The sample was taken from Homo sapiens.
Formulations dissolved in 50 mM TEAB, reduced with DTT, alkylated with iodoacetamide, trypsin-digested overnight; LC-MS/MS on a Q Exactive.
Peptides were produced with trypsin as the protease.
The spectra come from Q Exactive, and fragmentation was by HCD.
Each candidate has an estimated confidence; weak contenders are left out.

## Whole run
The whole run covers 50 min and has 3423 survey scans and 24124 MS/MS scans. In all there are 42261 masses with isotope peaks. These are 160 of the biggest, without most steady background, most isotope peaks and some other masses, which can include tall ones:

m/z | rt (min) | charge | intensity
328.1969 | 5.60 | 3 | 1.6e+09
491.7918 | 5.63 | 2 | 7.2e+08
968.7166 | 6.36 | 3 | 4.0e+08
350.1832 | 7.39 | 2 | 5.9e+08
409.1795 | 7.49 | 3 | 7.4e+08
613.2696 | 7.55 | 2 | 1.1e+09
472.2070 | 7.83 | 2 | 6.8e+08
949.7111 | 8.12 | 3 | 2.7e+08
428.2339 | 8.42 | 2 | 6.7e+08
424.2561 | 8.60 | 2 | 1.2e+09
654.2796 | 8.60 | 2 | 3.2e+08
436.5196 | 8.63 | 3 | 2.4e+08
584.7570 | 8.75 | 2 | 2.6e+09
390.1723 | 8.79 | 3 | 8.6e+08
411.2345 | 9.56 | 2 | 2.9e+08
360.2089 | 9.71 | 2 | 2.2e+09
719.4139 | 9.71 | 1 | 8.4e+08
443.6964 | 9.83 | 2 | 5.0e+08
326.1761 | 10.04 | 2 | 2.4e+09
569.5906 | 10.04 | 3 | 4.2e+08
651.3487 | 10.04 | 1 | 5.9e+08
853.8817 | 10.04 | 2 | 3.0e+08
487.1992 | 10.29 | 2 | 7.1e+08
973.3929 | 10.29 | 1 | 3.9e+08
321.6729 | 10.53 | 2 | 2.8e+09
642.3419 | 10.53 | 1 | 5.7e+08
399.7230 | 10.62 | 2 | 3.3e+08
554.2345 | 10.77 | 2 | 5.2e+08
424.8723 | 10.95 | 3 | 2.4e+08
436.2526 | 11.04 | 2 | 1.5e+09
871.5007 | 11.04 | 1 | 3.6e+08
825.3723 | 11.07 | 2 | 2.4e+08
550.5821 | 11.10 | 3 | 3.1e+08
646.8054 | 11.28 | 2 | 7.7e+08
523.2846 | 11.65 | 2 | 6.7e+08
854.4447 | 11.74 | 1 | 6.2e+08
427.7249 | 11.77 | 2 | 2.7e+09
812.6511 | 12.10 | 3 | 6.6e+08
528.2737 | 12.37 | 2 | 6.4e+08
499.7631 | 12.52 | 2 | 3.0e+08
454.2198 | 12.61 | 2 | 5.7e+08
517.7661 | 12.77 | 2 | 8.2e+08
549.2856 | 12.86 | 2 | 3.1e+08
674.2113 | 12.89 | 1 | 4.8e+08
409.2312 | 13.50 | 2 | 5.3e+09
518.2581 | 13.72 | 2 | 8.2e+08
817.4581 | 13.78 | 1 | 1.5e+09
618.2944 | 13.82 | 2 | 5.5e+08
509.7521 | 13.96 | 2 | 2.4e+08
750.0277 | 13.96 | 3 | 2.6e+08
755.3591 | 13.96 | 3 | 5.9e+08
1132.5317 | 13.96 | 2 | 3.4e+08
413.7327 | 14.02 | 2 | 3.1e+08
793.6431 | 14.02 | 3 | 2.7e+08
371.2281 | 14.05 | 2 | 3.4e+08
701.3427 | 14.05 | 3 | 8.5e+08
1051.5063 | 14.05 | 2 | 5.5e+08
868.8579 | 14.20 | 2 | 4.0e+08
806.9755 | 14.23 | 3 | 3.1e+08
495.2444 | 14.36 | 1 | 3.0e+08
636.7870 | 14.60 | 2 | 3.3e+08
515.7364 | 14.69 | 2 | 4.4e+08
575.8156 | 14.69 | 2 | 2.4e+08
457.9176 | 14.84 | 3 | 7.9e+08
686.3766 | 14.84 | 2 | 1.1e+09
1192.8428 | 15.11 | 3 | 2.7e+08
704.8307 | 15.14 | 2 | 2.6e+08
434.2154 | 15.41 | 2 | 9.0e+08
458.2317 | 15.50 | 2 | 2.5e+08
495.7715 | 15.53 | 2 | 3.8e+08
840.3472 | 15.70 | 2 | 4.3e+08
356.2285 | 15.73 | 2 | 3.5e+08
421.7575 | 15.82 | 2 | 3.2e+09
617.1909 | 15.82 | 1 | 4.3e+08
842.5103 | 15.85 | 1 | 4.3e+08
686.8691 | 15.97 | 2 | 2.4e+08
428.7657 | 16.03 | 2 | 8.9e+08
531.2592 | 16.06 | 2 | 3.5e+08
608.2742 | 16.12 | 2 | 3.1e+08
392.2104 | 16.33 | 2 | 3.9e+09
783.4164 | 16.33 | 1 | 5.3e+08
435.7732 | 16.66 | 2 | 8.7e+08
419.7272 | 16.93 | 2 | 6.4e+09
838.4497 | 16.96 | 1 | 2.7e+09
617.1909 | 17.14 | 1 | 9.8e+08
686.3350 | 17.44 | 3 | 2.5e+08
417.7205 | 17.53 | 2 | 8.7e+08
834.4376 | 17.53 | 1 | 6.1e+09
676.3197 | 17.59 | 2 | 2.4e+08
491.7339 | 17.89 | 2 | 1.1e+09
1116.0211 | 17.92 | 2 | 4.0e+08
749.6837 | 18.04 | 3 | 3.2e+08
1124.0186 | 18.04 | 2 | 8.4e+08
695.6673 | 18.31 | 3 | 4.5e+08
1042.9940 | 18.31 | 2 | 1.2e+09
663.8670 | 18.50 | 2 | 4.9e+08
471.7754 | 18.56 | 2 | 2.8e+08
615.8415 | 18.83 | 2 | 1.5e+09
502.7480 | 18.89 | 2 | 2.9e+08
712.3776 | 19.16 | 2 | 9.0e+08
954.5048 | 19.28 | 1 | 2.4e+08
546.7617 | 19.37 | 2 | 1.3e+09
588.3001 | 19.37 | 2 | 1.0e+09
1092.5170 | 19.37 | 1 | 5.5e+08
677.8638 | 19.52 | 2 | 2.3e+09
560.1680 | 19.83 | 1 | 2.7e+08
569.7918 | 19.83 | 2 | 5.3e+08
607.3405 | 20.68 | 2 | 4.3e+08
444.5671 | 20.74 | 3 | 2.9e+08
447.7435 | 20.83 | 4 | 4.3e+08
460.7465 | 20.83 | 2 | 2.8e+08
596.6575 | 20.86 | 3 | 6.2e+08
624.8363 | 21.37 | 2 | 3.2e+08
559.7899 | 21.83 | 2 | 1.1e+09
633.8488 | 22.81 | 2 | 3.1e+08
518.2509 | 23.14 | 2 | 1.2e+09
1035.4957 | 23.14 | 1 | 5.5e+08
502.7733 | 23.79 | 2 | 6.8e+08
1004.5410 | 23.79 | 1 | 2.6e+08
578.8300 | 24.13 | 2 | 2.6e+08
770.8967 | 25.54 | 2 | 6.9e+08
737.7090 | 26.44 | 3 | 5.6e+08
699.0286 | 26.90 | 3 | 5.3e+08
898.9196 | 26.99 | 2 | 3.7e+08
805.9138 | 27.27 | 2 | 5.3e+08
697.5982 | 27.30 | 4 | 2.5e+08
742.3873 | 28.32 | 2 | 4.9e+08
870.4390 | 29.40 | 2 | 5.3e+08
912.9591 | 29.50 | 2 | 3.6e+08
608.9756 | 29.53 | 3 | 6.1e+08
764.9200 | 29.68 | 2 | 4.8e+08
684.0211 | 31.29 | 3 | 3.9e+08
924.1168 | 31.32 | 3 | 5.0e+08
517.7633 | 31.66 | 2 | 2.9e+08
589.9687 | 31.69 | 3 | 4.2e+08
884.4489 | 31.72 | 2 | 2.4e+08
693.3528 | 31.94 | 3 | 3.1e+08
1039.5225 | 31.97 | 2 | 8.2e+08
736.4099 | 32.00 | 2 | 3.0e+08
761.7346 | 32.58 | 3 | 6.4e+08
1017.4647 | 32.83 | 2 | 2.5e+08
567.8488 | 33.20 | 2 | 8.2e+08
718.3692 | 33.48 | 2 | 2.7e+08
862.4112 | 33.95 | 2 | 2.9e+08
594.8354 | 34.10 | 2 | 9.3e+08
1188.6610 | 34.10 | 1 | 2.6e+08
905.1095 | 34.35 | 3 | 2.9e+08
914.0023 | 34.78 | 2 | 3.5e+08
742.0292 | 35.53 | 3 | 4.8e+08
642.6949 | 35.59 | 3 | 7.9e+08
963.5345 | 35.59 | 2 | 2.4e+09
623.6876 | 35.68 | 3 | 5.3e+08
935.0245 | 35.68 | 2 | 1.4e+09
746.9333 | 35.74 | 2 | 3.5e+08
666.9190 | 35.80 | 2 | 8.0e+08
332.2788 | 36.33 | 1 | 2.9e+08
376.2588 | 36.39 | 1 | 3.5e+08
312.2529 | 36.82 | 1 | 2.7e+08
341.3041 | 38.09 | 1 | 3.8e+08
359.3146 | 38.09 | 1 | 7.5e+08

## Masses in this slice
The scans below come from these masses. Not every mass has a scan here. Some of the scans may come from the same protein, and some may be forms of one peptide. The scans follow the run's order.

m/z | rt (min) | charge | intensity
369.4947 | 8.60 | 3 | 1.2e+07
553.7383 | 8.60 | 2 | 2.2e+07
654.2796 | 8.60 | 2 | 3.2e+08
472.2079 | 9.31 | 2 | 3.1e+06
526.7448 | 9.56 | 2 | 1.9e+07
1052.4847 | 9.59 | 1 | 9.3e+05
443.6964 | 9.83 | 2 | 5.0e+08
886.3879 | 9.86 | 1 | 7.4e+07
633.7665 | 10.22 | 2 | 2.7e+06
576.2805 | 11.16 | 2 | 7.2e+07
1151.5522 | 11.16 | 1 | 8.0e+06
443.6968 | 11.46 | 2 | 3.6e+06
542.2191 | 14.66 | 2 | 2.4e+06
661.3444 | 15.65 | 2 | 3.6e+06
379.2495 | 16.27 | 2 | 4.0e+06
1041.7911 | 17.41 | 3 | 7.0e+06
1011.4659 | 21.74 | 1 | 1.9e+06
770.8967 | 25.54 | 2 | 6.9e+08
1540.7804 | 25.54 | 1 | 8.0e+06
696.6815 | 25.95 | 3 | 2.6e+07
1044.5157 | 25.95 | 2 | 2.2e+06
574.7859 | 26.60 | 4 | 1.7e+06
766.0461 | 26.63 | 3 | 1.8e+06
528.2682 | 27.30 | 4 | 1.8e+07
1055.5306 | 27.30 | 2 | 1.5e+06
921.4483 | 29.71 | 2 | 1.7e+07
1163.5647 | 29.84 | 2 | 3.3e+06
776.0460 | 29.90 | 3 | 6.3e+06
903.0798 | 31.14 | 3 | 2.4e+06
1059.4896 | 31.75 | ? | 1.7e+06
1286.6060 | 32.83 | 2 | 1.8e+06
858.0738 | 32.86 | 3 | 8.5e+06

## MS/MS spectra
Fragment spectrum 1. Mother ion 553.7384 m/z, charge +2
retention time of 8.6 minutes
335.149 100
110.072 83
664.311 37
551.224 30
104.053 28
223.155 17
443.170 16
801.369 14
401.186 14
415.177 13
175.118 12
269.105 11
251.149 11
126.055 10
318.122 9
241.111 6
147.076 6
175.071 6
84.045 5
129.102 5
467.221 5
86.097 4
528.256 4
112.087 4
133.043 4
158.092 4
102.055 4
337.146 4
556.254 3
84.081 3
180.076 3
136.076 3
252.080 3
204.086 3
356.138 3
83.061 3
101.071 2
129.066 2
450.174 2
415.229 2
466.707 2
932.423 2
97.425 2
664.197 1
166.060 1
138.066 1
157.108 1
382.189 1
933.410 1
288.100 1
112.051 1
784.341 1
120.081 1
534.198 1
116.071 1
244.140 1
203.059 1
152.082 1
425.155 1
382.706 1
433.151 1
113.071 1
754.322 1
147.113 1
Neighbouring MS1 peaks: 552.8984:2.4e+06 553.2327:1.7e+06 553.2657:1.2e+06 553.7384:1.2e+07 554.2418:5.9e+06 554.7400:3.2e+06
Assignments: y(1) +R = 175.118; y(2) +C(+57.02) = 335.149; y(3) +D = 450.174; y(4) +T = 551.224; y(5) +I = 664.311; y(6) +H = 801.369; y(6)^2+ = 401.186; y(7)^2+ +M = 466.707; b(2) +SS = 175.071; b(4) +MH = 443.170; b(5) +I = 556.254; y(1)-H2O = 157.108; y(1)-NH3 = 158.092; y(2)-NH3 = 318.122; y(3)-NH3 = 433.151; y(4)-NH3 = 534.198; y(6)-NH3 = 784.341; b(3)-H2O = 288.100; b(4)-H2O = 425.155; b(7)-H2O = 754.322; a(2) = 147.076; a(4) = 415.177; a(5) = 528.256; HI-CO internal = 223.155; MH-CO internal = 241.111; HI internal = 251.149; MH internal = 269.105; SMH internal = 356.138; MHI internal = 382.189; HITD internal = 467.221; imm L/I = 86.097; imm M = 104.053; imm H = 110.072; imm R-NH3 = 112.087; imm C(cam) = 133.043
Proposed sequence: SSMHITDC(+57.02)R, probability 99%
Protein: Ribonuclease pancreatic (RNASE1, P07998)

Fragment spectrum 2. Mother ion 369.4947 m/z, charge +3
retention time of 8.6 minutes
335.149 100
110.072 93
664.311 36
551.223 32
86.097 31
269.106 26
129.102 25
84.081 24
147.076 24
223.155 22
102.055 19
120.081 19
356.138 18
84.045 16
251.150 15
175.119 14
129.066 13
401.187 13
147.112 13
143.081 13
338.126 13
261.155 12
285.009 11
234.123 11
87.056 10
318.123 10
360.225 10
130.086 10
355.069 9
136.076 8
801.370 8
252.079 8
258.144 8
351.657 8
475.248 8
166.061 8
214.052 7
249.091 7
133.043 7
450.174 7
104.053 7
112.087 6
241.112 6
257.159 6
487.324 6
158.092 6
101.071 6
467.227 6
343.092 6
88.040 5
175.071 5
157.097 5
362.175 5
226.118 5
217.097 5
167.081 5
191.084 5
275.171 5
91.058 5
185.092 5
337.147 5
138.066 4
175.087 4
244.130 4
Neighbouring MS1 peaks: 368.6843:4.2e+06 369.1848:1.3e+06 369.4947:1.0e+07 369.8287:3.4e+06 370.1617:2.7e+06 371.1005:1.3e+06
The same neutral mass as scan 1, in a different charge state and at about the same time. Recurring here: scan 1's b(2), y(1), y(2), y(3), y(4), y(5), y(6) and y(6)^2+.
Assignments: y(1) +R = 175.119; y(2) +C(+57.02) = 335.149; y(3) +D = 450.174; y(4) +T = 551.223; y(5) +I = 664.311; y(6) +H = 801.370; y(6)^2+ = 401.187; b(2) +SS = 175.071; y(1)-NH3 = 158.092; y(2)-NH3 = 318.123; a(2) = 147.076; HI-CO internal = 223.155; MH-CO internal = 241.112; HI internal = 251.150; MH internal = 269.106; SMH-H2O internal = 338.126; SMH internal = 356.138; HITD internal = 467.227; imm L/I = 86.097; imm D = 88.040; imm M = 104.053; imm H = 110.072; imm R-NH3 = 112.087; imm C(cam) = 133.043
Proposed sequence: SSMHITDC(+57.02)R, probability 99%
Protein: Ribonuclease pancreatic (RNASE1, P07998)

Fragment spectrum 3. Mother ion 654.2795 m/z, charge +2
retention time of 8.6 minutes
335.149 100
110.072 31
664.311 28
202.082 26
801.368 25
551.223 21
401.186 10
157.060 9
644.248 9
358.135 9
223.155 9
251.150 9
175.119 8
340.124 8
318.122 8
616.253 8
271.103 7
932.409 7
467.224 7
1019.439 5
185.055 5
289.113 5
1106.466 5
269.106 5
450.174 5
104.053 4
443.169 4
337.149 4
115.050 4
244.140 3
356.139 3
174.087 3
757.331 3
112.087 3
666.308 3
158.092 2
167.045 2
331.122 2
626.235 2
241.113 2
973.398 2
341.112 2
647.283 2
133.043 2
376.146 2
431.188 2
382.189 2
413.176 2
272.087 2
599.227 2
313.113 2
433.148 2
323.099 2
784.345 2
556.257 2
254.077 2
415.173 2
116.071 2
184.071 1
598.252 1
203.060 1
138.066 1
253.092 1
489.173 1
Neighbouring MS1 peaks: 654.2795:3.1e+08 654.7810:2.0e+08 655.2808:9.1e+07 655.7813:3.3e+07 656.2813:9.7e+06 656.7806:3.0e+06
Compared with scan 2, the neutral mass is about 201.08 Da heavier. The two peak together, so the shorter may have broken off the longer in the ion source. Recurring here: that scan's y(1), y(2), y(3), y(4), y(5), y(6) and y(6)^2+. Shifted by that mass: scan 2's b(2) to 376.146 (b(4) here).
Assignments: y(1) +R = 175.119; y(2) +C(+57.02) = 335.149; y(3) +D = 450.174; y(4) +T = 551.223; y(5) +I = 664.311; y(6) +H = 801.368; y(6)^2+ = 401.186; y(7) +M = 932.409; y(8) +S = 1019.439; y(9) +S = 1106.466; b(2) +SN = 202.082; b(3) +S = 289.113; b(4) +S = 376.146; b(6) +MH = 644.248; b(7) +I = 757.331; b(9) +TD = 973.398; y(1)-NH3 = 158.092; y(2)-NH3 = 318.122; y(3)-NH3 = 433.148; y(5)-NH3 = 647.283; y(6)-NH3 = 784.345; b(2)-H2O = 184.071; b(2)-NH3 = 185.055; b(3)-H2O = 271.103; b(3)-NH3 = 272.087; b(4)-H2O = 358.135; b(5)-H2O = 489.173; b(6)-H2O = 626.235; a(2) = 174.087; a(6) = 616.253; HI-CO internal = 223.155; MH-CO internal = 241.113; HI internal = 251.150; MH internal = 269.106; SMH internal = 356.139; MHI internal = 382.189; SSMH internal = 443.169; HITD internal = 467.224; imm M = 104.053; imm H = 110.072; imm R-NH3 = 112.087; imm C(cam) = 133.043
Proposed sequence: SNSSMHITDC(+57.02)R, probability 99%
Protein: Ribonuclease pancreatic (RNASE1, P07998)

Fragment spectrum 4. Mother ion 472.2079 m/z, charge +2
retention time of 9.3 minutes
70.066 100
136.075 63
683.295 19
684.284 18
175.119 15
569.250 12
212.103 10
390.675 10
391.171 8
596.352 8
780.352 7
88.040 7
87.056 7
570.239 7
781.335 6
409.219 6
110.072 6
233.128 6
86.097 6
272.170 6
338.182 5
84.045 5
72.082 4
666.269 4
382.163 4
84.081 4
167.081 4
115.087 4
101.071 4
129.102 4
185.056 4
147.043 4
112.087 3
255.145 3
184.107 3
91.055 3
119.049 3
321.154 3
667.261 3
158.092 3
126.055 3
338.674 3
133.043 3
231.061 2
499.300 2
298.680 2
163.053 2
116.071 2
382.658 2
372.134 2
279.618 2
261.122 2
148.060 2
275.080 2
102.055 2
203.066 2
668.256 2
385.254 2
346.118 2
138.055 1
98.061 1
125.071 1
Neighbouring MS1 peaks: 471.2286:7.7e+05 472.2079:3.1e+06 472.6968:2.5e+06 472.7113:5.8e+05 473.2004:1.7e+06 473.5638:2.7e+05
Assignments: y(1) +R = 175.119; y(2) +Y = 338.182; y(3) +A = 409.219; y(4) +C(+57.02) = 569.250; y(5) +N = 683.295; y(6) +P = 780.352; y(6)^2+ = 390.675; b(2) +YP = 261.122; y(1)-NH3 = 158.092; y(2)-NH3 = 321.154; y(5)-NH3 = 666.269; y(6)-NH3^2+ = 382.163; a(2) = 233.128; PN-CO internal = 184.107; PN internal = 212.103; NC(+57.02) internal = 275.080; NC(+57.02)A internal = 346.118; PNC(+57.02) internal = 372.134; imm P = 70.066; imm N = 87.056; imm R-NH3 = 112.087; imm C(cam) = 133.043; imm Y = 136.075
Proposed sequence: YPNC(+57.02)AYR, probability 99%
Protein: Ribonuclease pancreatic (RNASE1, P07998)

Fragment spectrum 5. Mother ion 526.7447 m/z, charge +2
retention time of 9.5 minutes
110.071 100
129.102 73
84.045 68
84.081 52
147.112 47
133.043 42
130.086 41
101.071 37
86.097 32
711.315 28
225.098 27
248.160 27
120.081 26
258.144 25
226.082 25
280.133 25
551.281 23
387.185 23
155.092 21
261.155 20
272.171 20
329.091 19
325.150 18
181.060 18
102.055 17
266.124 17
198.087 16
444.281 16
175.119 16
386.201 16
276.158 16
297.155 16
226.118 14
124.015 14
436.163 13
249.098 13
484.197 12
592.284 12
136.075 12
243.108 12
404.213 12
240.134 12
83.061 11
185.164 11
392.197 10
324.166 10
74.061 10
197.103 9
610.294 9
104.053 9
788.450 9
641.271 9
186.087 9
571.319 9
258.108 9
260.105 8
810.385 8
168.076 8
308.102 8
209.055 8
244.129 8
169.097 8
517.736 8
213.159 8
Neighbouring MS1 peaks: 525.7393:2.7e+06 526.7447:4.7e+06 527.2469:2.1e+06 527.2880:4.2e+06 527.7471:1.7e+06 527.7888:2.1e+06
Assignments: y(1) +K = 147.112; y(2) +E = 276.158; y(3) +Q = 404.213; y(4) +F = 551.281; y(5) +C(+57.02) = 711.315; y(6) +V = 810.385; b(2) +QN = 243.108; y(1)-H2O = 129.102; y(1)-NH3 = 130.086; y(2)-H2O = 258.144; y(3)-H2O = 386.201; y(3)-NH3 = 387.185; b(2)-H2O = 225.098; b(2)-NH3 = 226.082; b(3)-H2O = 324.166; b(3)-NH3 = 325.150; b(4)-H2O = 484.197; a(1) = 101.071; precursor-H2O^2+ = 517.736; C(+57.02)FQ internal = 436.163; imm E-H2O = 84.045; imm K-NH3 = 84.081; imm E = 102.055; imm F = 120.081; imm C(cam) = 133.043
Proposed sequence: QNVC(+57.02)FQEK, probability 99%
Protein: Ribonuclease pancreatic (RNASE1, P07998)

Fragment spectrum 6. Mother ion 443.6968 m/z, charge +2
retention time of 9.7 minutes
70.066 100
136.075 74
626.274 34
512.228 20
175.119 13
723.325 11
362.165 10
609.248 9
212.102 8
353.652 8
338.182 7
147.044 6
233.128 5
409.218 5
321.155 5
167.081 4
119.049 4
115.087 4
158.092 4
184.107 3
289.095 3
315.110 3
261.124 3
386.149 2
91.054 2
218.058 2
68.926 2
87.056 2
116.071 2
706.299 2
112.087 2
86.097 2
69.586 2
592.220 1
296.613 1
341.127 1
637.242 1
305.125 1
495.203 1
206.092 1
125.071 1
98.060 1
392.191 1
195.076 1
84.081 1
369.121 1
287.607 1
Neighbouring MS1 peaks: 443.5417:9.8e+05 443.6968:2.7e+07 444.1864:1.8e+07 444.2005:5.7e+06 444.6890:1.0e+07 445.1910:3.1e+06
Against scan 4, the neutral mass is about 57.02 Da lighter. Shared peaks include that scan's b(2), y(1), y(2) and y(3). Moved by the same mass, divided by the ion's charge: scan 4's y(4) to 512.228, y(5) to 626.274, y(6) to 723.325, y(6)^2+ to 362.165.
Assignments: y(1) +R = 175.119; y(2) +Y = 338.182; y(3) +A = 409.218; y(4) +C = 512.228; y(5) +N = 626.274; y(6) +P = 723.325; y(6)^2+ = 362.165; b(2) +YP = 261.124; y(1)-NH3 = 158.092; y(2)-NH3 = 321.155; y(3)-NH3 = 392.191; y(4)-NH3 = 495.203; y(5)-NH3 = 609.248; y(5)-NH3^2+ = 305.125; y(6)-NH3 = 706.299; y(6)-NH3^2+ = 353.652; a(2) = 233.128; PN-CO internal = 184.107; PN internal = 212.102; NC internal = 218.058; NCA internal = 289.095; PNC internal = 315.110; PNCA internal = 386.149; imm P = 70.066; imm N = 87.056; imm R-NH3 = 112.087; imm Y = 136.075
Proposed sequence: YPNCAYR, probability 99%
Protein: Ribonuclease pancreatic (RNASE1, P07998)

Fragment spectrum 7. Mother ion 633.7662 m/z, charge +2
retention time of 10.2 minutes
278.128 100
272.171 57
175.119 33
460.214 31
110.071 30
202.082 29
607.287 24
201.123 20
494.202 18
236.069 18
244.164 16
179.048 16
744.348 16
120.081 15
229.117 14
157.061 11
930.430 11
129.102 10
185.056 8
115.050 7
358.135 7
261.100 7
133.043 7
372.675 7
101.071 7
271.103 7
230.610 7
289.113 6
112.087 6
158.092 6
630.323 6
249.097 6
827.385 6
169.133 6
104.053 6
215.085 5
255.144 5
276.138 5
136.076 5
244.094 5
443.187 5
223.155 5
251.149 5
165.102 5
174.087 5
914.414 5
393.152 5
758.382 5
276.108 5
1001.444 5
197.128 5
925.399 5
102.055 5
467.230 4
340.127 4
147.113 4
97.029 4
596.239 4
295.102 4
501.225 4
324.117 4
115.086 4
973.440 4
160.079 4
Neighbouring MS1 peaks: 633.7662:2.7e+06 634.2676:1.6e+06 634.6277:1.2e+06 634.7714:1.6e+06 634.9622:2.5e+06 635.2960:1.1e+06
Against scan 3, the neutral mass is about 41.03 Da lighter. Shared peaks include scan 3's b(2), b(3) and y(1).
Assignments: y(1) +R = 175.119; y(2) +C = 278.128; y(3) +D = 393.152; y(4) +T = 494.202; y(5) +I = 607.287; y(6) +H = 744.348; y(6)^2+ = 372.675; b(2) +SN = 202.082; b(3) +S = 289.113; y(1)-NH3 = 158.092; y(2)-NH3 = 261.100; y(7)-CH4SO = 827.385; y(8)-CH4SO = 914.414; y(9)-CH4SO = 1001.444; b(2)-NH3 = 185.056; b(3)-H2O = 271.103; b(4)-H2O = 358.135; b(6)-CH4SO = 596.239; b(9)-CH4SO = 925.399; a(2) = 174.087; HI-CO internal = 223.155; HI internal = 251.149; imm M = 104.053; imm H = 110.071; imm R-NH3 = 112.087
Proposed sequence: SNSSM(+15.99)HITDCR, probability 99%
Protein: Ribonuclease pancreatic (RNASE1, P07998)

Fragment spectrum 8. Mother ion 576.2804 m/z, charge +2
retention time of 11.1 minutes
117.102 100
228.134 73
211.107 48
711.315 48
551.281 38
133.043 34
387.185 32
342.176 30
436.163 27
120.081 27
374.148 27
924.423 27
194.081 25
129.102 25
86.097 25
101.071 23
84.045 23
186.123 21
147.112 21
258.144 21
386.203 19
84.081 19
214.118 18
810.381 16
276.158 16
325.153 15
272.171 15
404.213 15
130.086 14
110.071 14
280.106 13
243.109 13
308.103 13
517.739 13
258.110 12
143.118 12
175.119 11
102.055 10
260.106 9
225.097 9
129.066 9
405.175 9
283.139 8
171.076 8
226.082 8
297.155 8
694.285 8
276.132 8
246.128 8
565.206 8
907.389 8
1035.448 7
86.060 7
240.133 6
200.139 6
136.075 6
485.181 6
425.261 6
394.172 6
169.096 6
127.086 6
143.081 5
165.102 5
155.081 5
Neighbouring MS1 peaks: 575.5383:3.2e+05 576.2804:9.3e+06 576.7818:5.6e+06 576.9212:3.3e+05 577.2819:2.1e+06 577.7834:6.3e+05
Against scan 5, this peptide measures about 99.07 Da heavier. Shared peaks include scan 5's y(1), y(2), y(3), y(4), y(5) and y(6). Moved by the same mass: that scan's b(2) to 342.176 (b(3) here).
Assignments: y(1) +K = 147.112; y(2) +E = 276.158; y(3) +Q = 404.213; y(4) +F = 551.281; y(5) +C(+57.02) = 711.315; y(6) +V = 810.381; y(7) +N = 924.423; b(2) +VQ = 228.134; b(3) +N = 342.176; y(1)-H2O = 129.102; y(1)-NH3 = 130.086; y(2)-H2O = 258.144; y(3)-H2O = 386.203; y(3)-NH3 = 387.185; y(5)-NH3 = 694.285; y(7)-NH3 = 907.389; y(8)-NH3 = 1035.448; y(8)-H2O^2+ = 517.739; b(2)-NH3 = 211.107; b(3)-NH3 = 325.153; a(2) = 200.139; NV-CO internal = 186.123; NV internal = 214.118; QN internal = 243.109; QE internal = 258.110; VC(+57.02) internal = 260.106; FQ internal = 276.132; C(+57.02)F internal = 308.103; NVC(+57.02) internal = 374.148; FQE internal = 405.175; C(+57.02)FQ internal = 436.163; C(+57.02)FQE internal = 565.206; imm E-H2O = 84.045; imm K-NH3 = 84.081; imm Q = 101.071; imm E = 102.055; imm F = 120.081; imm C(cam) = 133.043
Proposed sequence: VQNVC(+57.02)FQEK, probability 99%
Protein: Ribonuclease pancreatic (RNASE1, P07998)

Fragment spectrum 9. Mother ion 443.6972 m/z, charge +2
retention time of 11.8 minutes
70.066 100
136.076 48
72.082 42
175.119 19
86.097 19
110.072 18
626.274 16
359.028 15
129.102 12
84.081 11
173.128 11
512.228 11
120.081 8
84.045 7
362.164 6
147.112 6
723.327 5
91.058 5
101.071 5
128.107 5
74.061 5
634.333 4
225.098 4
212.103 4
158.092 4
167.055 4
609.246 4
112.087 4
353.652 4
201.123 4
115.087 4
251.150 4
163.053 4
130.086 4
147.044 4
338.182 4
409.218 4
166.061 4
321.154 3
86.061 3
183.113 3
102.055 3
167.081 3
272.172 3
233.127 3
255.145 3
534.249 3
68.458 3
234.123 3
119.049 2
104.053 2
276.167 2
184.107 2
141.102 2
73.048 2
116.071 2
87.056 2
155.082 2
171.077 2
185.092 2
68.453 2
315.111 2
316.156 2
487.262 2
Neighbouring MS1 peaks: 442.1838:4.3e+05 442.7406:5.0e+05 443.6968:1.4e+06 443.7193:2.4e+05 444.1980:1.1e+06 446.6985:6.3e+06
Same precursor as scan 6, but 2 min later. Shared peaks include scan 6's y(1), y(2), y(3), y(4), y(5), y(6) and y(6)^2+.
Assignments: y(1) +R = 175.119; y(2) +Y = 338.182; y(3) +A = 409.218; y(4) +C = 512.228; y(5) +N = 626.274; y(6) +P = 723.327; y(6)^2+ = 362.164; y(1)-NH3 = 158.092; y(2)-NH3 = 321.154; y(5)-NH3 = 609.246; y(6)-NH3^2+ = 353.652; a(2) = 233.127; PN-CO internal = 184.107; PN internal = 212.103; PNC internal = 315.111; imm P = 70.066; imm N = 87.056; imm R-NH3 = 112.087; imm Y = 136.076
Proposed sequence: YPNCAYR, probability 99%
Protein: Ribonuclease pancreatic (RNASE1, P07998)

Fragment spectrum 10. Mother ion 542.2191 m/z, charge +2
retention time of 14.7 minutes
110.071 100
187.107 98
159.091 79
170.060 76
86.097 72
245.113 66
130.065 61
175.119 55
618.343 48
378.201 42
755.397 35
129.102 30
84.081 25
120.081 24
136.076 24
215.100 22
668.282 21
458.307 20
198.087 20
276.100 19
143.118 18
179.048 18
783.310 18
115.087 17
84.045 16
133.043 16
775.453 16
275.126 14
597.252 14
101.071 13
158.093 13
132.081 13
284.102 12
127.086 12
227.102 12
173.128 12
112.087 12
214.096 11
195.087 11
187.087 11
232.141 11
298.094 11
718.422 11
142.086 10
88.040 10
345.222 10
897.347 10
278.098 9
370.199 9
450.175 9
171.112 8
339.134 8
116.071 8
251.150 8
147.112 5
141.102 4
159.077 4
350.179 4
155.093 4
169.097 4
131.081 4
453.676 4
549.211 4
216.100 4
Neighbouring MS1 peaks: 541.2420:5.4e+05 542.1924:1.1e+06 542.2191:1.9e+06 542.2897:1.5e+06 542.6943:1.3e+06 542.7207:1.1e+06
Assignments: y(1) +R = 175.119; y(3) +C(+57.02)D = 450.175; y(4) +F = 597.252; y(5) +A = 668.282; y(6) +D = 783.310; y(7) +N = 897.347; y(1)-NH3 = 158.093; b(2)-NH3 = 284.102; imm D = 88.040; imm R-NH3 = 112.087; imm F = 120.081; imm C(cam) = 133.043; imm W = 159.091
Proposed sequence: WNDAFC(+57.02)DR, probability 99%
Protein: Low affinity immunoglobulin epsilon Fc receptor (FCER2, P06734)

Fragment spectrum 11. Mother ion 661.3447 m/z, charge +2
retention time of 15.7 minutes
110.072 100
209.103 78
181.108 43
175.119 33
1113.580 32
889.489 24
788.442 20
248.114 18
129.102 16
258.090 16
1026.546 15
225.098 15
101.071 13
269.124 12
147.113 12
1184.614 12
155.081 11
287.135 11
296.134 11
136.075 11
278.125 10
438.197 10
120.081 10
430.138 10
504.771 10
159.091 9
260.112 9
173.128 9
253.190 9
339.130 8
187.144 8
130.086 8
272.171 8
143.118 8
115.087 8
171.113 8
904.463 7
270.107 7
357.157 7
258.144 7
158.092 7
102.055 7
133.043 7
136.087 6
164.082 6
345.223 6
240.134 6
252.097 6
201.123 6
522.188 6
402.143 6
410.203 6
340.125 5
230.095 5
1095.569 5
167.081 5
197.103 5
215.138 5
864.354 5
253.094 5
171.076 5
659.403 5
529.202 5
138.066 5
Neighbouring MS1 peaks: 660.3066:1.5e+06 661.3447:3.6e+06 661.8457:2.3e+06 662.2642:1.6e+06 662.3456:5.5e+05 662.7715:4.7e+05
Assignments: y(1) +R = 175.119; y(3) +GL = 345.223; y(7) = 788.442; y(8) +T = 889.489; y(9) +H = 1026.546; y(10) +S = 1113.580; y(11) +A = 1184.614; b(2) +HA = 209.103; b(3) +S = 296.134; y(1)-NH3 = 158.092; y(9)-H2O^2+ = 504.771; y(10)-H2O = 1095.569; b(3)-H2O = 278.125; a(2) = 181.108; IG-CO internal = 143.118; IG internal = 171.113; SH-CO internal = 197.103; SH internal = 225.098; imm H = 110.072; imm W = 159.091
Proposed sequence: HASHTGSWIGLR, probability 99%
Protein: Low affinity immunoglobulin epsilon Fc receptor (FCER2, P06734)

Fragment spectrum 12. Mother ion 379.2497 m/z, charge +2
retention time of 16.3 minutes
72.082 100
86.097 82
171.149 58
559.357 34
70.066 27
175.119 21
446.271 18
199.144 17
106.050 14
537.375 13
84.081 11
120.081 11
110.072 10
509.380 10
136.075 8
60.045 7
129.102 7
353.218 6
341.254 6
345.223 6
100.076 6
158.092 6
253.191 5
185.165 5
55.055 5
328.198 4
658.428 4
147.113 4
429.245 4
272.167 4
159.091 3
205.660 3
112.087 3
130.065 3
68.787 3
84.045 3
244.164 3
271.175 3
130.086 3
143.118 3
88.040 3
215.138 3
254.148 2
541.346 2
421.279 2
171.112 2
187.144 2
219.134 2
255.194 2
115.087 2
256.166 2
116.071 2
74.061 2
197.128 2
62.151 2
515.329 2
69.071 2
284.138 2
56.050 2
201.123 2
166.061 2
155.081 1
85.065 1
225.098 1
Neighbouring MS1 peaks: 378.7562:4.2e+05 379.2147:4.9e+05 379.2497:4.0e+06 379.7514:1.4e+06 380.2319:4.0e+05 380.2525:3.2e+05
Assignments: y(1) +R = 175.119; y(3) +GL = 345.223; y(4) +T = 446.271; y(5) +I = 559.357; y(6) +V = 658.428; b(2) +VV = 199.144; y(1)-NH3 = 158.092; y(2)-NH3 = 271.175; y(3)-NH3 = 328.198; y(4)-NH3 = 429.245; y(5)-H2O = 541.346; a(2) = 171.149; GL-CO internal = 143.118; GL internal = 171.112; IT-CO internal = 187.144; IT-H2O internal = 197.128; IT internal = 215.138; imm V = 72.082; imm T = 74.061; imm L/I = 86.097; imm R-NH3 = 112.087
Proposed sequence: VVITGLR, probability 99%
Protein: Polymeric immunoglobulin receptor (PIGR, P01833)

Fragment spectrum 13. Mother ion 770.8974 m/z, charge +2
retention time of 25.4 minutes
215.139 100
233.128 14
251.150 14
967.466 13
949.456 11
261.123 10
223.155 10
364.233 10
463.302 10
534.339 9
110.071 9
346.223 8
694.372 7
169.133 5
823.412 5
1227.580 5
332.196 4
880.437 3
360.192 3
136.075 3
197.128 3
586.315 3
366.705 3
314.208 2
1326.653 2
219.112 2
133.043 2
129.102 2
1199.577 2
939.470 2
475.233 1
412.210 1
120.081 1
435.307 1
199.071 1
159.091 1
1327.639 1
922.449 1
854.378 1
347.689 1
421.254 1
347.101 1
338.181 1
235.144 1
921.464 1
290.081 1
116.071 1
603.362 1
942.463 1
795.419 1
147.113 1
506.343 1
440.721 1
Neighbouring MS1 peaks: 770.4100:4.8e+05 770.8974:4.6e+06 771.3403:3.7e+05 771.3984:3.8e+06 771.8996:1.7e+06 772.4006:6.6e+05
Assignments: y(2) +PV = 215.139; y(3) +V = 314.208; b(2) +HI = 251.150; b(3) +I = 364.233; b(4) +V = 463.302; b(5) +A = 534.339; b(6) +C(+57.02) = 694.372; b(7) +E = 823.412; b(7)^2+ = 412.210; b(8) +G = 880.437; b(8)^2+ = 440.721; b(9) +S = 967.466; b(11) +PY = 1227.580; b(12) +V = 1326.653; y(2)-H2O = 197.128; b(3)-H2O = 346.223; b(9)-H2O = 949.456; b(9)-H2O^2+ = 475.233; a(2) = 223.155; a(4) = 435.307; a(5) = 506.343; a(7) = 795.419; a(9) = 939.470; PY-CO internal = 233.128; PY internal = 261.123; C(+57.02)E internal = 290.081; C(+57.02)EG internal = 347.101; PYV internal = 360.192; imm H = 110.071; imm C(cam) = 133.043; imm Y = 136.075
Proposed sequence: HIIVAC(+57.02)EGSPYVPV, probability 99%
Protein: Ribonuclease pancreatic (RNASE1, P07998)

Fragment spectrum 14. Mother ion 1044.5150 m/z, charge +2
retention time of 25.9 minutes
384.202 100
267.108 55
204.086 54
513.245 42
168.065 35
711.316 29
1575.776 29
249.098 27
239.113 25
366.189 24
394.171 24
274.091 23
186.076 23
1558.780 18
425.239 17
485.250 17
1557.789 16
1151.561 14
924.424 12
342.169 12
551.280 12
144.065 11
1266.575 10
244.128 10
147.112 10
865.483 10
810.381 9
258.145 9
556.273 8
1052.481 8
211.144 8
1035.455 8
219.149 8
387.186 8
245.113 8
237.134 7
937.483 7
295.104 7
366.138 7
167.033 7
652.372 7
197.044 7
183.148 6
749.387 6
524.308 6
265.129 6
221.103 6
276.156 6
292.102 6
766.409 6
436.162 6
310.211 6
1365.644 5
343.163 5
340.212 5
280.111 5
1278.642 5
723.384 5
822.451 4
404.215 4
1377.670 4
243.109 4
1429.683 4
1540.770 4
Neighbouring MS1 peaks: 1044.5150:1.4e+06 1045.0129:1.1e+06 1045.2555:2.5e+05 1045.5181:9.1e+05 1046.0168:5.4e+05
Relative to scan 8, the neutral mass is about 936.47 Da heavier. Shared peaks include scan 8's y(1), y(2), y(3), y(4), y(5), y(6) and y(7). Shifted by that mass: that scan's b(3) to 1278.642 (b(11) here).
Assignments: y(1) +K = 147.112; y(2) +E = 276.156; y(3) +Q = 404.215; y(4) +F = 551.280; y(5) +C(+57.02) = 711.316; y(6) +V = 810.381; y(7) +N = 924.424; y(8) +Q = 1052.481; y(9) +V = 1151.561; y(10) +D = 1266.575; y(11) +V = 1365.644; y(13) +PL = 1575.776; b(3) +FVH = 384.202; b(4) +E = 513.245; b(6) +PL = 723.384; b(7) +V = 822.451; b(8) +D = 937.483; b(11) +VQN = 1278.642; y(2)-H2O = 258.145; y(3)-NH3 = 387.186; y(8)-NH3 = 1035.455; y(13)-H2O = 1557.789; b(3)-H2O = 366.189; a(2) = 219.149; a(4) = 485.250; PL-CO internal = 183.148; PL internal = 211.144; VH internal = 237.134; HE-CO internal = 239.113; QN internal = 243.109; HE-H2O internal = 249.098; HE internal = 267.108; PLV internal = 310.211; DVQ internal = 343.163; PLVD internal = 425.239; C(+57.02)FQ internal = 436.162; PLVDV internal = 524.308; y(13)-H2O isotope = 1558.780
Proposed sequence: FVHEPLVDVQNVC(+57.02)FQEK, probability 99%
Protein: Ribonuclease pancreatic (RNASE1, P07998)

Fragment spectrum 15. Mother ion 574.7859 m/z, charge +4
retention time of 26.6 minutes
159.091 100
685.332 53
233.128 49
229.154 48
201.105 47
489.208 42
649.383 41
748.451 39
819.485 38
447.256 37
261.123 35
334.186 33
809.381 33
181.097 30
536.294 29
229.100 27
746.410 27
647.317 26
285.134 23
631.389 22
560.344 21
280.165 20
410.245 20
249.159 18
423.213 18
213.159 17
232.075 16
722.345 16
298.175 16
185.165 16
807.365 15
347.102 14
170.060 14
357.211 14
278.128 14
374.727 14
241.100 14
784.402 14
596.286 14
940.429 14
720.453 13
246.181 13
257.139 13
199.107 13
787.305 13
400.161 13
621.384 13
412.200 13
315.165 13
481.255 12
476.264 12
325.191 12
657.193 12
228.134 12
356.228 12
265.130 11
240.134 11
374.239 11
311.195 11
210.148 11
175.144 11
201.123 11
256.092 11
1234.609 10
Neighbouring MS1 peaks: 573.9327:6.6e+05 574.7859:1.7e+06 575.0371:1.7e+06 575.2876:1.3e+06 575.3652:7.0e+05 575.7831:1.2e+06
Assignments: y(4) = 489.208; y(6) +PV = 685.332; y(7) +V = 784.402; b(3) +ERH = 423.213; b(4) +I = 536.294; b(5) +I = 649.383; b(5)^2+ = 325.191; b(6) +V = 748.451; b(6)^2+ = 374.727; b(7) +A = 819.485; b(7)^2+ = 410.245; b(8)-H2O^2+ = 481.255; b(11)-H2O = 1234.609; a(5) = 621.384; a(6) = 720.453; PVH internal = 334.186; C(+57.02)EG internal = 347.102; HFD internal = 400.161; PVHFD internal = 596.286
Proposed sequence: ERHIIVAC(+57.02)EGSPYVPVHFDA, probability 90%
Protein: Ribonuclease pancreatic (RNASE1, P07998)

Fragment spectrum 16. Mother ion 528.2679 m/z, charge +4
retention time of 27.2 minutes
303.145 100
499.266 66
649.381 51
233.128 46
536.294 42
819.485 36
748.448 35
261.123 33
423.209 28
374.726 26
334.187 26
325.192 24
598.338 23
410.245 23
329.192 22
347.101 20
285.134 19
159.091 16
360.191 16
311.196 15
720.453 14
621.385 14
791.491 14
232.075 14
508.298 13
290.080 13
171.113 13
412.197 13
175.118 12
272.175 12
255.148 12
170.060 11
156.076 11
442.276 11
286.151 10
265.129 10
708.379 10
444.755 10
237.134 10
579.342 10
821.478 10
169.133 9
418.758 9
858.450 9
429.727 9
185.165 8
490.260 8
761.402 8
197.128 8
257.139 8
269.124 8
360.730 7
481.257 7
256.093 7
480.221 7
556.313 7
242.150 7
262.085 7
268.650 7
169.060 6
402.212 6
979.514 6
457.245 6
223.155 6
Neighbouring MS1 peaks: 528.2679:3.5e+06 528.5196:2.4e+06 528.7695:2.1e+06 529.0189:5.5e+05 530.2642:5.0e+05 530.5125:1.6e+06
Against scan 15, this peptide measures about 186.07 Da lighter. Shared peaks include that scan's b(3), b(4), b(5), b(5)^2+, b(6), b(6)^2+, b(7) and b(7)^2+. Shifted by that mass: that scan's y(4) to 303.145 (y(2) here), y(6) to 499.266 (y(4) here), y(7) to 598.338 (y(5) here).
Assignments: y(2) +HF = 303.145; y(3) +V = 402.212; y(4) +P = 499.266; y(5) +V = 598.338; y(6) +Y = 761.402; y(7) +P = 858.450; y(7)^2+ = 429.727; b(2) +ER = 286.151; b(3) +H = 423.209; b(4) +I = 536.294; b(4)^2+ = 268.650; b(5) +I = 649.381; b(5)^2+ = 325.192; b(6) +V = 748.448; b(6)^2+ = 374.726; b(7) +A = 819.485; b(7)^2+ = 410.245; b(8) +C(+57.02) = 979.514; b(8)^2+ = 490.260; y(2)-H2O = 285.134; b(2)-NH3 = 269.124; b(8)-H2O^2+ = 481.257; a(4) = 508.298; a(5) = 621.385; a(6) = 720.453; a(7) = 791.491; VP-CO internal = 169.133; VA internal = 171.113; VP internal = 197.128; AC(+57.02) internal = 232.075; PY-CO internal = 233.128; VH internal = 237.134; PY internal = 261.123; C(+57.02)E-CO internal = 262.085; C(+57.02)E internal = 290.080; PVH internal = 334.187; C(+57.02)EG internal = 347.101; PYV internal = 360.191; PYVP internal = 457.245; PYVPV internal = 556.313
Proposed sequence: ERHIIVAC(+57.02)EGSPYVPVHF, probability 99%
Protein: Ribonuclease pancreatic (RNASE1, P07998)

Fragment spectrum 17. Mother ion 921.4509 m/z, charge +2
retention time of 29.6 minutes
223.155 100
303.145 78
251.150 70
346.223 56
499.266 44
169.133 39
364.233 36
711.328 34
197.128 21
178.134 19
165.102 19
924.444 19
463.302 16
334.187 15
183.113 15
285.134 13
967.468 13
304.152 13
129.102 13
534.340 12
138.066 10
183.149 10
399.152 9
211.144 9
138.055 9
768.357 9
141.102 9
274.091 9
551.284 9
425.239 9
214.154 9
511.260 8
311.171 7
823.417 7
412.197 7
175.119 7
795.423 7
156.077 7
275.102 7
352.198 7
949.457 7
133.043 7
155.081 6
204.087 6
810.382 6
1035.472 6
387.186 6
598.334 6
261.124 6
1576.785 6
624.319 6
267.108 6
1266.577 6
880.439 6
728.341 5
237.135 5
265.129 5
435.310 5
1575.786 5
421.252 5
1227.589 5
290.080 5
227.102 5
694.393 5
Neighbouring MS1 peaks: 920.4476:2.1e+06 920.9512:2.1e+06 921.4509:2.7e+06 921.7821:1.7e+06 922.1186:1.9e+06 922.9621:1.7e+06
Against scan 14, the neutral mass is about 246.13 Da lighter. The peaks in common include scan 14's y(4), y(6), y(10) and y(13). Shifted by that mass: that scan's b(4) to 267.108 (b(2) here).
Assignments: y(4) = 551.284; y(6) +VC(+57.02) = 810.382; y(10) = 1266.577; y(13) +PLV = 1575.786; b(2) +HE = 267.108; y(1)-H2O = 129.102; y(3)-NH3 = 387.186; b(12)-NH3^2+ = 711.328; imm C(cam) = 133.043; y(13) isotope = 1576.785
Proposed sequence: HEPLVDVQNVC(+57.02)FQEK, probability 60%
Protein: Ribonuclease pancreatic (RNASE1, P07998), if the peptide is right

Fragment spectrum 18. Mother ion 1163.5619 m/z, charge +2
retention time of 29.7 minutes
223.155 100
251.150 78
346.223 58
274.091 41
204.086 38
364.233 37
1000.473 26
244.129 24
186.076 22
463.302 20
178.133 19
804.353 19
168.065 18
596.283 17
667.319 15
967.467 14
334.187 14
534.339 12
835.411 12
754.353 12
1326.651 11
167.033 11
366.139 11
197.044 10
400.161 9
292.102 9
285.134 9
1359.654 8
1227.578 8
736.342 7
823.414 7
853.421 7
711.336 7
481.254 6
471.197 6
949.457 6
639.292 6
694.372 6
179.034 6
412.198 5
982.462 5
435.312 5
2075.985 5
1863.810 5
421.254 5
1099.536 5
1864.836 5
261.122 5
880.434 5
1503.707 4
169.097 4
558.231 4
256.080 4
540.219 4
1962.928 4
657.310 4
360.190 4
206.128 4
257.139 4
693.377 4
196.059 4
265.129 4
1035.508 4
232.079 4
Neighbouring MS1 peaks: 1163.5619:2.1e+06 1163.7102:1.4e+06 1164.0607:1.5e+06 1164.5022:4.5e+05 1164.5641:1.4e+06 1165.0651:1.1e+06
Compared with scan 13, the neutral mass is about 785.33 Da heavier. The peaks in common include scan 13's b(4), b(5), b(6), b(7), b(8), b(9), b(11) and b(12). Moved by the same mass: scan 13's y(2) to 1000.473 (y(9) here), y(3) to 1099.536 (y(10) here).
Assignments: y(7) = 804.353; y(9) +PV = 1000.473; y(10) +V = 1099.536; y(12) +PY = 1359.654; y(14) +GS = 1503.707; y(17) +AC(+57.02)E = 1863.810; y(19) +IV = 2075.985; b(2) +HI = 251.150; b(3) +I = 364.233; b(4) +V = 463.302; b(5) +A = 534.339; b(6) +C(+57.02) = 694.372; b(7) +E = 823.414; b(8) +G = 880.434; b(9) +S = 967.467; b(11) +PY = 1227.578; b(12) +V = 1326.651; y(9)-H2O = 982.462; b(3)-H2O = 346.223; b(9)-H2O = 949.457; a(2) = 223.155; HF-CO internal = 257.139; PY internal = 261.122; HF internal = 285.134; PVH internal = 334.187; PYV internal = 360.190; HFD internal = 400.161; HFDA internal = 471.197; PVHF internal = 481.254; PVHFD internal = 596.283; PVHFDA internal = 667.319
Proposed sequence: HIIVAC(+57.02)EGSPYVPVHFDASVE, probability 99%
Protein: Ribonuclease pancreatic (RNASE1, P07998)

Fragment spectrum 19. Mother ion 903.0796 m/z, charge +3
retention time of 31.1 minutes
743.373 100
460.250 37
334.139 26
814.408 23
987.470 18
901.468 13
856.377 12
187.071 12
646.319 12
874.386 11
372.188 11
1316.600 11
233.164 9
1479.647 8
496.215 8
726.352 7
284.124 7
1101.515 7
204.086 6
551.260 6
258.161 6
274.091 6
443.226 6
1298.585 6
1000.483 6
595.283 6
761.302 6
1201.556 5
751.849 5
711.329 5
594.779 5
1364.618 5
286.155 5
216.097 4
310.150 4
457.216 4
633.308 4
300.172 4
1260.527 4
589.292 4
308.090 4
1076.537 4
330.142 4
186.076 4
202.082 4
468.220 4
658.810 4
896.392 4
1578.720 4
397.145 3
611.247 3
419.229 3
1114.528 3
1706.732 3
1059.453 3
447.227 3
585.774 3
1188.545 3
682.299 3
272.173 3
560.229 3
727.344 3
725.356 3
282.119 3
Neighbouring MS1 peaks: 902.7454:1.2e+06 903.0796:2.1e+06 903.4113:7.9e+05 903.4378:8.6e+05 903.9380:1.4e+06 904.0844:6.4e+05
Assignments: y(4) = 460.250; y(5) +E = 589.292; y(6) +G = 646.319; y(7) +P = 743.373; y(7)^2+ = 372.188; y(8) +A = 814.408; y(9) +W = 1000.483; y(10) +N = 1114.528; y(11) +S = 1201.556; y(12) +Y = 1364.618; y(13) +D = 1479.647; y(14) +V = 1578.720; b(2) +GE = 187.071; b(3) +F = 334.139; b(4) +I = 447.227; b(5) +W = 633.308; b(15) = 1706.732; y(4)-NH3 = 443.226; y(7)-H2O = 725.356; y(23)-NH3^2+ = 1316.600; a(4) = 419.229; SN internal = 202.082; WV-CO internal = 258.161; IW-CO internal = 272.173; GSH internal = 282.119; PGE internal = 284.124; WV internal = 286.155; IW internal = 300.172; DGSH internal = 397.145
Proposed sequence: GEFIWVDGSHVDYSNWAPGEPTSR via the M+1 peak, probability 99%
Protein: Low affinity immunoglobulin epsilon Fc receptor (FCER2, P06734)

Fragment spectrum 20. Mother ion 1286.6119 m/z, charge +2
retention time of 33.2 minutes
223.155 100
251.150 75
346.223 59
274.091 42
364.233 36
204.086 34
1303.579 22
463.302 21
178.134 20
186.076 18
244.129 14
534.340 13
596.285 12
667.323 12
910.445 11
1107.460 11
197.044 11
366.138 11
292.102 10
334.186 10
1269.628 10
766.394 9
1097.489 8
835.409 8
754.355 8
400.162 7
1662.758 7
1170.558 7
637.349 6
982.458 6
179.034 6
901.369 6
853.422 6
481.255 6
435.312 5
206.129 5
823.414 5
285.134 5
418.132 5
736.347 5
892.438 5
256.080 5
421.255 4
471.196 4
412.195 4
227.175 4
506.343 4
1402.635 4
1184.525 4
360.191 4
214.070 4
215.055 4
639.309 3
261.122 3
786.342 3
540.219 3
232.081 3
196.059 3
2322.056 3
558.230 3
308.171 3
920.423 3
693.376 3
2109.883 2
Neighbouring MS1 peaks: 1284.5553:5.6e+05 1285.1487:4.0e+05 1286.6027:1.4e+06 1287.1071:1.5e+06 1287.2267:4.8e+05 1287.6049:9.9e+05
Against scan 18, this peptide measures about 246.10 Da heavier. Recurring here: scan 18's b(2), b(3), b(4) and b(5). Shifted by that mass: scan 18's y(19) to 2322.056 (y(22) here).
Assignments: y(10) = 1107.460; y(12) +PV = 1303.579; y(13) +V = 1402.635; y(15) +PY = 1662.758; y(22) = 2322.056; b(2) +HI = 251.150; b(3) +I = 364.233; b(4) +V = 463.302; b(5) +A = 534.340; b(6) +C = 637.349; b(7) +E = 766.394; b(8) +G = 823.414; b(9) +S = 910.445; b(11) +PY = 1170.558; b(12) +V = 1269.628; b(3)-H2O = 346.223; b(9)-H2O = 892.438; a(2) = 223.155; a(5) = 506.343; II internal = 227.175; PY internal = 261.122; HF internal = 285.134; PVH internal = 334.186; PYV internal = 360.191; HFD internal = 400.162; HFDA internal = 471.196; PVHF internal = 481.255; PVHFD internal = 596.285; PVHFDA internal = 667.323
Proposed sequence: HIIVACEGSPYVPVHFDASVEDST, probability 90%
Protein: Ribonuclease pancreatic (RNASE1, P07998)

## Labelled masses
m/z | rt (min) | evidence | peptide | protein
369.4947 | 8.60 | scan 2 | SSMHITDC(+57.02)R | RNASE1
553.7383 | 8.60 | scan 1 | SSMHITDC(+57.02)R | RNASE1
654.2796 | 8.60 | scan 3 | SNSSMHITDC(+57.02)R | RNASE1
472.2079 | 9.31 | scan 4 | YPNC(+57.02)AYR | RNASE1
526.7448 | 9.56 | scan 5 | QNVC(+57.02)FQEK | RNASE1
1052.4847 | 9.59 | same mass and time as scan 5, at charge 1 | QNVC(+57.02)FQEK | RNASE1
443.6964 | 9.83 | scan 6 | YPNCAYR | RNASE1
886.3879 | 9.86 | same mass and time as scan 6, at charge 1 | YPNCAYR | RNASE1
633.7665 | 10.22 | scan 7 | SNSSM(+15.99)HITDCR | RNASE1
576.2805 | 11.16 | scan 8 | VQNVC(+57.02)FQEK | RNASE1
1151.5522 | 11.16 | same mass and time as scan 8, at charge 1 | VQNVC(+57.02)FQEK | RNASE1
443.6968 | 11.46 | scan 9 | YPNCAYR | RNASE1
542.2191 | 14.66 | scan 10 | WNDAFC(+57.02)DR | FCER2
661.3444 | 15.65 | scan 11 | HASHTGSWIGLR | FCER2
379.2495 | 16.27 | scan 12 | VVITGLR | PIGR
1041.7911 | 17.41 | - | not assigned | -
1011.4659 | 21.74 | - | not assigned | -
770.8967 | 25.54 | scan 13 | HIIVAC(+57.02)EGSPYVPV | RNASE1
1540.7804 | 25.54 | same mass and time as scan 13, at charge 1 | HIIVAC(+57.02)EGSPYVPV | RNASE1
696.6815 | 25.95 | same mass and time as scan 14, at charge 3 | FVHEPLVDVQNVC(+57.02)FQEK | RNASE1
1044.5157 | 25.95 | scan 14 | FVHEPLVDVQNVC(+57.02)FQEK | RNASE1
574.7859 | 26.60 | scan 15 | ERHIIVAC(+57.02)EGSPYVPVHFDA | RNASE1
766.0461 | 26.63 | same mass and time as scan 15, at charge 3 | ERHIIVAC(+57.02)EGSPYVPVHFDA | RNASE1
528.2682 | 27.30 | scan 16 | ERHIIVAC(+57.02)EGSPYVPVHF | RNASE1
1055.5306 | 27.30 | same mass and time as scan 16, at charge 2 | ERHIIVAC(+57.02)EGSPYVPVHF | RNASE1
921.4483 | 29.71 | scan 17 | HEPLVDVQNVC(+57.02)FQEK (uncertain) | RNASE1, if the peptide is right
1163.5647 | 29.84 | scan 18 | HIIVAC(+57.02)EGSPYVPVHFDASVE | RNASE1
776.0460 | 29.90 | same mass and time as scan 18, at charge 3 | HIIVAC(+57.02)EGSPYVPVHFDASVE | RNASE1
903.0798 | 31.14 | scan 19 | GEFIWVDGSHVDYSNWAPGEPTSR via the M+1 peak | FCER2
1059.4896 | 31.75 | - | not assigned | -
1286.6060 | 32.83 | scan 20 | HIIVACEGSPYVPVHFDASVEDST | RNASE1
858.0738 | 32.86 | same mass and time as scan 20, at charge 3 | HIIVACEGSPYVPVHFDASVEDST | RNASE1

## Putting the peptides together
- Scans 1, 2, 3, 4, 5, 6, 7, 8, 9, 13, 14, 15, 16, 18 and 20: 11 peptides of Ribonuclease pancreatic (RNASE1, P07998). These scans cover residues 74-90, 103-113, 120-126 and 131-156 of its 156 residues. Scan 17 may belong here too.
- Scans 10, 11 and 19: 3 peptides of Low affinity immunoglobulin epsilon Fc receptor (FCER2, P06734). These scans cover residues 213-224, 230-253 and 268-275 of its 321 residues.